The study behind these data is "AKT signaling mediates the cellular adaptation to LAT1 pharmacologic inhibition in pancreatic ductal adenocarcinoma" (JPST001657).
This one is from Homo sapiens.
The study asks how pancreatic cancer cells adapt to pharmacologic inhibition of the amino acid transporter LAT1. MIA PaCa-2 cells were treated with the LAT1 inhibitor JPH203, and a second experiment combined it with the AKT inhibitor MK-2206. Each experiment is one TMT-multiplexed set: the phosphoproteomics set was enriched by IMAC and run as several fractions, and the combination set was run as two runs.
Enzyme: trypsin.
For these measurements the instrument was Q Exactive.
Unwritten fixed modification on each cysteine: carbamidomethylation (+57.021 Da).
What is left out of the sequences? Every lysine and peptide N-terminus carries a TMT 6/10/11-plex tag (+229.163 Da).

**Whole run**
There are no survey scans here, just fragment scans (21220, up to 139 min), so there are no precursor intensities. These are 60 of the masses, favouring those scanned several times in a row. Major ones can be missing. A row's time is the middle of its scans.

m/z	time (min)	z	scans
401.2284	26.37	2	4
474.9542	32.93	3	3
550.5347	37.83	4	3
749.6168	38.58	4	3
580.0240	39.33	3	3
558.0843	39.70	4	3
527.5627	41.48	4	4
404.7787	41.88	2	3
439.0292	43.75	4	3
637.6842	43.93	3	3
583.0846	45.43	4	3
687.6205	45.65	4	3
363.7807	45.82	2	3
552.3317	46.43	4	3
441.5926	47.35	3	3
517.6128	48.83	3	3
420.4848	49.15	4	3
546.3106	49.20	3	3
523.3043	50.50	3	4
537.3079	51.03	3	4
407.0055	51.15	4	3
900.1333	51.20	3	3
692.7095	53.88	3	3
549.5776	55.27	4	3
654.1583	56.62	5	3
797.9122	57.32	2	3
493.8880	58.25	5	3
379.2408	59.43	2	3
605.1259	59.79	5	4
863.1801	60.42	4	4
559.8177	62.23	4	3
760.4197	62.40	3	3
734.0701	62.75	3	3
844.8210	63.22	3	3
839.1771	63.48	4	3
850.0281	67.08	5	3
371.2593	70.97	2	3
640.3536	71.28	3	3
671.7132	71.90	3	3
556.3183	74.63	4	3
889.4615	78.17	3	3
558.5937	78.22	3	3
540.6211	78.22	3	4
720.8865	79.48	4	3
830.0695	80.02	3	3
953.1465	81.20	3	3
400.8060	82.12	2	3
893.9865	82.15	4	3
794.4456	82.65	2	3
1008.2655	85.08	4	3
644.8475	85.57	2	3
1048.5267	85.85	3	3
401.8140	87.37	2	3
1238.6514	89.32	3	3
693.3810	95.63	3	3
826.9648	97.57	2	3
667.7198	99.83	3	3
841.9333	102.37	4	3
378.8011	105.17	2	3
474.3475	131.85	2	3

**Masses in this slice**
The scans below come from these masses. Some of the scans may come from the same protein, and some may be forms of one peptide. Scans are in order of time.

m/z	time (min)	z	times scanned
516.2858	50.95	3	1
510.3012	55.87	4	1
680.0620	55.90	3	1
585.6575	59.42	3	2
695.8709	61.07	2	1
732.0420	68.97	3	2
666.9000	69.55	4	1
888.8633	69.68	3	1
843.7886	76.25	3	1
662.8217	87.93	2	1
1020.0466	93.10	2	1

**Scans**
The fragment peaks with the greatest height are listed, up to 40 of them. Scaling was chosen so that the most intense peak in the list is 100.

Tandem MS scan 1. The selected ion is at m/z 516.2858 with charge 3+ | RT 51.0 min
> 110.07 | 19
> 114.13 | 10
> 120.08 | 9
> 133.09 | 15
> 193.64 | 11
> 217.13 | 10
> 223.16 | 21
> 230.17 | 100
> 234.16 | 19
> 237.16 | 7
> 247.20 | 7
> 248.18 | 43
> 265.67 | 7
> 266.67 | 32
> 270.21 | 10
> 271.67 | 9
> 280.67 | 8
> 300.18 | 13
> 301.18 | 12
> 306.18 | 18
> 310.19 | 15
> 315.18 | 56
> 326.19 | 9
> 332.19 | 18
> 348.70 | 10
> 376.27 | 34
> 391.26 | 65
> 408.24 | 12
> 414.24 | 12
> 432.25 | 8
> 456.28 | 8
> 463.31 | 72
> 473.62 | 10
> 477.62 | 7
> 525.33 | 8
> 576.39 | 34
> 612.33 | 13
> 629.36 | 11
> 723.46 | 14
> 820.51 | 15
Assigned peaks: 376.27 is y_1+ +K | 463.31 is y_2+ +S | 576.39 is y_3+ +L | 723.46 is y_4+ +F | 820.51 is y_5+ +P | 193.64 is b_1++ +R | 237.16 is b_2++ +S | 280.67 is b_3++ +S | 456.28 is b_2-NH3+ | 271.67 is b_3-H2O++ | 629.36 is b_4-H3PO4+ | 315.18 is b_4-H3PO4++ | 120.08 is Imm-F | 230.17 is intact tag
Call: RSSS[Phospho]PFLSK
Conf.: 80%
Alternative assignments: RSS[Phospho]SPFLSK (prob. 15%)
Protein: Cyclin-dependent kinase 12 (CDK12, Q9NYV4)

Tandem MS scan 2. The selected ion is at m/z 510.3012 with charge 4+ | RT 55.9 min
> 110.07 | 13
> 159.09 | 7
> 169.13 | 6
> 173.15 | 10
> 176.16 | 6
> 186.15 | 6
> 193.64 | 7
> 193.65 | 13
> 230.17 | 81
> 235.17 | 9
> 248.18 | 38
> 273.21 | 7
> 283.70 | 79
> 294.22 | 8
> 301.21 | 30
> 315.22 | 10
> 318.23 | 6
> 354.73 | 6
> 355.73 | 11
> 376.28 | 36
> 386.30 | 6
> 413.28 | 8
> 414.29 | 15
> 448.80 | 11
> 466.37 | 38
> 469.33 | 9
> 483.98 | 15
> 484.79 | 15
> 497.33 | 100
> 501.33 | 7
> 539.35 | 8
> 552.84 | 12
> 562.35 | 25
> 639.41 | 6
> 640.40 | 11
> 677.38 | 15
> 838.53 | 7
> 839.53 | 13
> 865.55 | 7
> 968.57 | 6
Assigned peaks: 376.28 is y_1+ +K | 448.80 is y_3++ +YK | 497.33 is y_4++ +P | 301.21 is b_1+ +A | 414.29 is b_2+ +I | 552.84 is y_5-NH3++ | 273.21 is a_1+ | 386.30 is a_2+ | 230.17 is intact tag
Call: AIT[Phospho]PPQQPYKK
Conf.: 90%
Protein: Cyclin-dependent kinase 12 (CDK12, Q9NYV4)

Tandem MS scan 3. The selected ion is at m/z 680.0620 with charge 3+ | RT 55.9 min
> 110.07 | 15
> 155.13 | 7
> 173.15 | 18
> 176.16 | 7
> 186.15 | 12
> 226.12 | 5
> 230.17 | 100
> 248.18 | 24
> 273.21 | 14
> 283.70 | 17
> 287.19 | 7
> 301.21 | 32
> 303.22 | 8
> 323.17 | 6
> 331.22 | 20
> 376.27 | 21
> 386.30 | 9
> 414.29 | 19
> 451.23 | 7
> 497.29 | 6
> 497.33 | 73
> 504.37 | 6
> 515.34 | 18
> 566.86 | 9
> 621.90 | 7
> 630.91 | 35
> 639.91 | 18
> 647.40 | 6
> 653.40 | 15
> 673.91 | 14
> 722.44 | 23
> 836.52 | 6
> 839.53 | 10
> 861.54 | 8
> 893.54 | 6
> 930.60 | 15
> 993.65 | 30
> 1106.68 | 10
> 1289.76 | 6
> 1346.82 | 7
Same neutral mass as scan 2, at another charge and at about the same time. Shared peaks include scan 2's b_1+, b_2+, y_1+ and y_4++.
Assigned peaks: 376.27 is y_1+ +K | 993.65 is y_4+ +PYK | 497.33 is y_4++ | 1346.82 is y_7+ +PQQ | 673.91 is y_7++ | 722.44 is y_8++ +P | 301.21 is b_1+ +A | 414.29 is b_2+ +I | 273.21 is a_1+ | 386.30 is a_2+ | 647.40 is precursor-H3PO4+++ | 323.17 is int(PPQ) | 451.23 is int(PPQQ) | 230.17 is intact tag
Call: AIT[Phospho]PPQQPYKK
Conf.: 99%
Protein: Cyclin-dependent kinase 12 (CDK12, Q9NYV4)

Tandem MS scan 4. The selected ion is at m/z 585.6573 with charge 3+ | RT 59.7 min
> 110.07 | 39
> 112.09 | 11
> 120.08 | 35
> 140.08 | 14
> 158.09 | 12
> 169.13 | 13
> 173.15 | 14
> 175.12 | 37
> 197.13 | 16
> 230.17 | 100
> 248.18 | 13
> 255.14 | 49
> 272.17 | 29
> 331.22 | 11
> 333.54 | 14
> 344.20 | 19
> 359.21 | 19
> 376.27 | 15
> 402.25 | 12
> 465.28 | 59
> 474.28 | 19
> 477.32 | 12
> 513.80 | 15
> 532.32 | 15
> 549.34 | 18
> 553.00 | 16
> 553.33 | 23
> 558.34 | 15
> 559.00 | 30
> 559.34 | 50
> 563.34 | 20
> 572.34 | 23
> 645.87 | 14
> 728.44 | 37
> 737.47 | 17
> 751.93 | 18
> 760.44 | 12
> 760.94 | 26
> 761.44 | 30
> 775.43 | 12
Assigned peaks: 175.12 is y_1+ +R | 272.17 is y_2+ +P | 532.32 is y_4+ +FL | 728.44 is y_6+ +PV | 359.21 is b_1+ +E | 402.25 is b_3++ +SK | 158.09 is y_1-NH3+ | 255.14 is y_2-NH3+ | 465.28 is b_5-H3PO4++ | 513.80 is b_6-H3PO4++ | 563.34 is b_7-H3PO4++ | 331.22 is a_1+ | 553.00 is precursor-H3PO4+++ | 344.20 is int(PVF) | 112.09 is Imm-R-NH3 | 120.08 is Imm-F | 230.17 is intact tag | 553.33 is precursor-H3PO4+++ M+1
Call: ESKGS[Phospho]PVFLPR
Conf.: 98%
Protein: Cyclin-dependent kinase 12 (CDK12, Q9NYV4)

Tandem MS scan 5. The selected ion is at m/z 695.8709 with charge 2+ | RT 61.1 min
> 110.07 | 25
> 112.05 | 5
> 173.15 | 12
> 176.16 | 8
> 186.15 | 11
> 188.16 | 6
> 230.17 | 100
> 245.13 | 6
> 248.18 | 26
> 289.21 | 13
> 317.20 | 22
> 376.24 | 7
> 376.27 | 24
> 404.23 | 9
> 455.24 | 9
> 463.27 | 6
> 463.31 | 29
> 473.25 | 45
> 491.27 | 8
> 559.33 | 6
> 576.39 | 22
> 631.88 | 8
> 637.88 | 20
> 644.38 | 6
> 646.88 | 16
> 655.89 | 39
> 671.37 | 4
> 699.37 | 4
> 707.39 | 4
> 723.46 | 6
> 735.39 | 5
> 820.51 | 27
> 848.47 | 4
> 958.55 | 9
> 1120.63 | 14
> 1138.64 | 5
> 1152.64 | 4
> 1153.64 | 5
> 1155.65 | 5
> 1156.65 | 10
Assigned peaks: 376.27 is y_1+ +K | 463.31 is y_2+ +S | 576.39 is y_3+ +L | 723.46 is y_4+ +F | 820.51 is y_5+ +P | 317.20 is b_1+ +S | 404.23 is b_2+ +S | 473.25 is b_3-H3PO4+ | 289.21 is a_1+ | 376.24 is a_2+ | 646.88 is precursor-H3PO4++ | 230.17 is intact tag
Call: SSS[Phospho]PFLSK
Conf.: 98%
Protein: Cyclin-dependent kinase 12 (CDK12, Q9NYV4)

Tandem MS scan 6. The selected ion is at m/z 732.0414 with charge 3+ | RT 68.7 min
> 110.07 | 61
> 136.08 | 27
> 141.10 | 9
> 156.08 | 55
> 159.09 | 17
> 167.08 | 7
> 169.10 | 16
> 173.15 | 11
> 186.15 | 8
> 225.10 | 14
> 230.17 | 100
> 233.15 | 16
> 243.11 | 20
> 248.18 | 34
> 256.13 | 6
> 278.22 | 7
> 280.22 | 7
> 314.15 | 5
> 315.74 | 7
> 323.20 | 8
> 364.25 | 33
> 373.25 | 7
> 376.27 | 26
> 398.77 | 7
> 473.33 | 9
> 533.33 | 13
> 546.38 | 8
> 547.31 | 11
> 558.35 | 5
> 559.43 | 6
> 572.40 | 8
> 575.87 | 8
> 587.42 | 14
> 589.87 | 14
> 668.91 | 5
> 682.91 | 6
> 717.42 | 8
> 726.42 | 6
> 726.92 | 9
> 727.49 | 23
Assigned peaks: 156.08 is y_1+ +H | 243.11 is y_2+ +S | 314.15 is y_3+ +A | 587.42 is b_1+ +K | 225.10 is y_2-H2O+ | 727.49 is b_3-H3PO4+ | 364.25 is b_3-H3PO4++ | 533.33 is b_7-H3PO4++ | 589.87 is b_8-H3PO4++ | 682.91 is b_9-H3PO4++ | 726.42 is b_10-H3PO4++ | 559.43 is a_1+ | 141.10 is int(PA-CO) | 169.10 is int(PA) | 256.13 is int(SPA) | 110.07 is Imm-H | 136.08 is Imm-Y | 159.09 is Imm-W | 230.17 is intact tag | 726.92 is b_10-H3PO4++ M+1
Call: KAS[Phospho]PPSGLWSPAYASH
Conf.: 95%
Protein: Nuclear pore membrane glycoprotein 210 (NUP210, Q8TEM1)

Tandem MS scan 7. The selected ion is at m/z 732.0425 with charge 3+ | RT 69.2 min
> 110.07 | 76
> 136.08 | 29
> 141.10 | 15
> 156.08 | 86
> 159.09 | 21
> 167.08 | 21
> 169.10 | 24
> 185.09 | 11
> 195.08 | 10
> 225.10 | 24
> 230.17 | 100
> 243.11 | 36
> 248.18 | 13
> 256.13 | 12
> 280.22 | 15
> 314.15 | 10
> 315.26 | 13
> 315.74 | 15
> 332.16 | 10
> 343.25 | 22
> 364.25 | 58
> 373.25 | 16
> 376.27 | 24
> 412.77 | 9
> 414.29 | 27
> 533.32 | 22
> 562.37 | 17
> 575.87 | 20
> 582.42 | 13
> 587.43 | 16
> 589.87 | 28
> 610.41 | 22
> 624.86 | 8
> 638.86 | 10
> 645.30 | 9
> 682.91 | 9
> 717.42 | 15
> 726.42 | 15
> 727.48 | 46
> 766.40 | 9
The same precursor as scan 6. The peaks in common include scan 6's b_1+, y_1+, y_2+ and y_3+.
Assigned peaks: 156.08 is y_1+ +H | 243.11 is y_2+ +S | 314.15 is y_3+ +A | 645.30 is y_6+ +PAY | 587.43 is b_1+ +K | 638.86 is b_8++ | 225.10 is y_2-H2O+ | 727.48 is b_3-H3PO4+ | 364.25 is b_3-H3PO4++ | 412.77 is b_4-H3PO4++ | 533.32 is b_7-H3PO4++ | 589.87 is b_8-H3PO4++ | 682.91 is b_9-H3PO4++ | 726.42 is b_10-H3PO4++ | 766.40 is b_10-H2O++ | 141.10 is int(PA-CO) | 167.08 is int(PS-H2O) | 169.10 is int(PA) | 185.09 is int(PS) | 256.13 is int(SPA) | 332.16 is int(PAY) | 110.07 is Imm-H | 136.08 is Imm-Y | 159.09 is Imm-W | 230.17 is intact tag
Call: KAS[Phospho]PPSGLWSPAYASH
Conf.: 98%
Protein: Nuclear pore membrane glycoprotein 210 (NUP210, Q8TEM1)

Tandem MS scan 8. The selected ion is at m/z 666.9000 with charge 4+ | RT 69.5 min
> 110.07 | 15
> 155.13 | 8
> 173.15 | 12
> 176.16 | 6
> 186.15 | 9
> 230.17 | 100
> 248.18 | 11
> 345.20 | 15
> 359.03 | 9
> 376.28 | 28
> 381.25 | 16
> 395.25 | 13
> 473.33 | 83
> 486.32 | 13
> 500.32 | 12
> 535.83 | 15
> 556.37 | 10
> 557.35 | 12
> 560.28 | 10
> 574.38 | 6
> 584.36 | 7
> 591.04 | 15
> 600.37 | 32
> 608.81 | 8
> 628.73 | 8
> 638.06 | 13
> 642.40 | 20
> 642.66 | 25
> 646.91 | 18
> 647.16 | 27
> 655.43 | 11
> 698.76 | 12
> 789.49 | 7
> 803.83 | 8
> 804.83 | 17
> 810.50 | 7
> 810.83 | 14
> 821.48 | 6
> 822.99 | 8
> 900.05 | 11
Assigned peaks: 376.28 is y_1+ +K | 473.33 is y_2+ +P | 345.20 is b_1+ +D | 789.49 is b_3+ +SK | 395.25 is b_3++ | 500.32 is b_5++ +PI | 535.83 is b_6++ +A | 557.35 is b_9+++ +LKE | 900.05 is b_10++ +E | 600.37 is b_10+++ | 638.06 is b_11+++ +I | 556.37 is y_3-H3PO4+ | 655.43 is y_4-H3PO4+ | 642.40 is precursor-H3PO4++++ | 230.17 is intact tag | 642.66 is precursor-H3PO4++++ M+1
Call: DSKPIALKEEIVT[Phospho]PK
Conf.: 99%
Protein: Cyclin-dependent kinase 12 (CDK12, Q9NYV4)

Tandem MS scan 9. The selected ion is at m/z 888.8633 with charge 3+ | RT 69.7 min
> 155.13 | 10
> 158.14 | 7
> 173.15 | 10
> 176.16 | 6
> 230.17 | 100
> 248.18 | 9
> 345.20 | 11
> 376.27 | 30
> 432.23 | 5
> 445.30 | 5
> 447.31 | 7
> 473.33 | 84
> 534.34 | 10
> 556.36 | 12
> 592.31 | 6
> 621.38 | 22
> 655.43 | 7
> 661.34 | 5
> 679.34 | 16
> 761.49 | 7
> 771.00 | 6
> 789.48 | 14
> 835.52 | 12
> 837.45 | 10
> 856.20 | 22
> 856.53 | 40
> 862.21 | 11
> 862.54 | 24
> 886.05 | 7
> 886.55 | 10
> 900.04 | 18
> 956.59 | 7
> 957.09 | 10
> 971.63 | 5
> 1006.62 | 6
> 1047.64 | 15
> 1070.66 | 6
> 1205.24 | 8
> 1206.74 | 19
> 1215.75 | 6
The same neutral mass as scan 8, at another charge and at about the same time. Shared peaks include scan 8's b_1+, b_3+, b_10++, y_1+ and y_2+.
Assigned peaks: 376.27 is y_1+ +K | 473.33 is y_2+ +P | 345.20 is b_1+ +D | 432.23 is b_2+ +S | 789.48 is b_3+ +K | 1070.66 is b_6+ +PIA | 771.00 is b_8++ +LK | 835.52 is b_9++ +E | 900.04 is b_10++ +E | 956.59 is b_11++ +I | 556.36 is y_3-H3PO4+ | 655.43 is y_4-H3PO4+ | 1047.64 is b_13-H3PO4++ | 761.49 is a_3+ | 856.20 is precursor-H3PO4+++ | 445.30 is int(SK) | 230.17 is intact tag | 856.53 is precursor-H3PO4+++ M+1 | 957.09 is b_11++ M+1
Call: DSKPIALKEEIVT[Phospho]PK
Conf.: 99%
Protein: Cyclin-dependent kinase 12 (CDK12, Q9NYV4)

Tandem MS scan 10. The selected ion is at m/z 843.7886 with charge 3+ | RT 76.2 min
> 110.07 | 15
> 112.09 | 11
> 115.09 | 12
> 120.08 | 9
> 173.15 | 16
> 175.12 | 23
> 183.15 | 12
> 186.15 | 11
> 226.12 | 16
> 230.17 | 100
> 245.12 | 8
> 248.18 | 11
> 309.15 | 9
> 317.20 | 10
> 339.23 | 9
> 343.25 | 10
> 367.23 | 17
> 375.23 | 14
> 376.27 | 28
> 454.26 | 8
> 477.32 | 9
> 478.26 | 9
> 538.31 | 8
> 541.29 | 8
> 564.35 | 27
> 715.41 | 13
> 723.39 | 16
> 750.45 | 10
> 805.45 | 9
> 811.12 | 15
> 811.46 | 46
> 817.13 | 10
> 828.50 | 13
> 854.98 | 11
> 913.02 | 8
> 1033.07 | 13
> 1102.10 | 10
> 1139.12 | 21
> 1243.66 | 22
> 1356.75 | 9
Assigned peaks: 175.12 is y_1+ +R | 375.23 is y_3+ +LS | 1243.66 is y_12+ | 1356.75 is y_13+ +L | 854.98 is y_16++ +PVR | 367.23 is b_1+ +H | 454.26 is b_2+ +S | 541.29 is b_3+ +S | 245.12 is y_2-NH3+ | 1033.07 is y_20-H3PO4++ | 723.39 is b_5-H3PO4+ | 538.31 is b_8-H3PO4++ | 339.23 is a_1+ | 811.12 is precursor-H3PO4+++ | 110.07 is Imm-H | 112.09 is Imm-R-NH3 | 230.17 is intact tag
Call: HSSIS[Phospho]PVRLPLNSSLGAELSR
Conf.: 85%
Protein: Cyclin-dependent kinase 12 (CDK12, Q9NYV4)

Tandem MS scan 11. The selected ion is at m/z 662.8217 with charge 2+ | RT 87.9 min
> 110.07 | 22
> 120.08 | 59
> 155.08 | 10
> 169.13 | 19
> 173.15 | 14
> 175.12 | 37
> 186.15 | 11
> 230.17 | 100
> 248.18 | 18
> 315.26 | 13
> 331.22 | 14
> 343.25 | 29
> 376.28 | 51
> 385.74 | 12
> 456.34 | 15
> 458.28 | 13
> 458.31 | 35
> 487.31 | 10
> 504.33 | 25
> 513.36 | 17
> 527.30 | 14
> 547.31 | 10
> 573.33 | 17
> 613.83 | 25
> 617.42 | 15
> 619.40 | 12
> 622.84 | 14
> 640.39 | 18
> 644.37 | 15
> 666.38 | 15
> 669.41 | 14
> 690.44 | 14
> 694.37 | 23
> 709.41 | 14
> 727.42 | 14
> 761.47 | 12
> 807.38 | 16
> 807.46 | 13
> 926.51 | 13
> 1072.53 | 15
Assigned peaks: 175.12 is y_1+ +R | 331.22 is b_1+ +T | 547.31 is b_3-H3PO4+ | 694.37 is b_4-H3PO4+ | 807.46 is b_5-H3PO4+ | 613.83 is precursor-H3PO4++ | 120.08 is Imm-F | 230.17 is intact tag
Call: TFS[Phospho]FLMNR
Conf.: 95%
Protein: Rho guanine nucleotide exchange factor 28 (ARHGEF28, Q8N1W1)

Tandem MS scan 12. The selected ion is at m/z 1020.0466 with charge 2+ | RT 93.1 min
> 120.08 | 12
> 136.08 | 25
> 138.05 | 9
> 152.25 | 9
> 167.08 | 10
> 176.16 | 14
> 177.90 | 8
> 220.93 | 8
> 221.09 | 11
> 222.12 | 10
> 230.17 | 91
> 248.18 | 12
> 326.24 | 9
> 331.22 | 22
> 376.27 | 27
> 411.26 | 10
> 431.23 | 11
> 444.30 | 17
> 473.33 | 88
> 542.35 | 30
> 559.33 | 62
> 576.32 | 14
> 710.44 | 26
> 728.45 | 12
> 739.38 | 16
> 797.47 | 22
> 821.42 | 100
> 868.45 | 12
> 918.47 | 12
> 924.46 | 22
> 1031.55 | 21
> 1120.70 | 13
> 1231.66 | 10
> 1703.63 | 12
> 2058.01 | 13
Assigned peaks: 376.27 is y_1+ +K | 473.33 is y_2+ +P | 331.22 is b_1+ +T | 444.30 is b_2+ +L | 559.33 is b_3+ +D | 821.42 is b_5+ +FD | 918.47 is b_6+ +P | 1031.55 is b_7+ +L | 542.35 is y_3-H3PO4+ | 710.44 is y_5-H3PO4+ | 797.47 is y_6-H3PO4+ | 1120.70 is y_9-H3PO4+ | 411.26 is int(PLLS) | 120.08 is Imm-F | 230.17 is intact tag
Call: TLDFDPLLSPAS[Phospho]PK
Conf.: 90%
Alternative assignments: TLDFDPLLS[Phospho]PASPK (prob. 5%)
Protein: Akirin-2 (AKIRIN2, Q53H80)

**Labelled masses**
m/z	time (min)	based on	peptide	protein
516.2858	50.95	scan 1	RSSS[Phospho]PFLSK (site uncertain)	CDK12
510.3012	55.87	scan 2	AIT[Phospho]PPQQPYKK	CDK12
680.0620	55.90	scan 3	AIT[Phospho]PPQQPYKK	CDK12
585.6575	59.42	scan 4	ESKGS[Phospho]PVFLPR	CDK12
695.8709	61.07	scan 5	SSS[Phospho]PFLSK	CDK12
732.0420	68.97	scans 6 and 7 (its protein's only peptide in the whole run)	KAS[Phospho]PPSGLWSPAYASH	NUP210 (rests on one peptide)
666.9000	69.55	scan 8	DSKPIALKEEIVT[Phospho]PK	CDK12
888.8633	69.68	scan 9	DSKPIALKEEIVT[Phospho]PK	CDK12
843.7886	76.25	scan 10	HSSIS[Phospho]PVRLPLNSSLGAELSR	CDK12
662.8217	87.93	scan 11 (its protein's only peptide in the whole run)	TFS[Phospho]FLMNR	ARHGEF28 (rests on one peptide)
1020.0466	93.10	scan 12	TLDFDPLLSPAS[Phospho]PK (site uncertain)	AKIRIN2

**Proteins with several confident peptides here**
- Scans 1, 2, 3, 4, 5, 8, 9 and 10: 6 peptides of Cyclin-dependent kinase 12 (CDK12, Q9NYV4). These scans cover residues 331-339, 381-401, 419-429, 502-516 and 690-700 of its 1490 residues.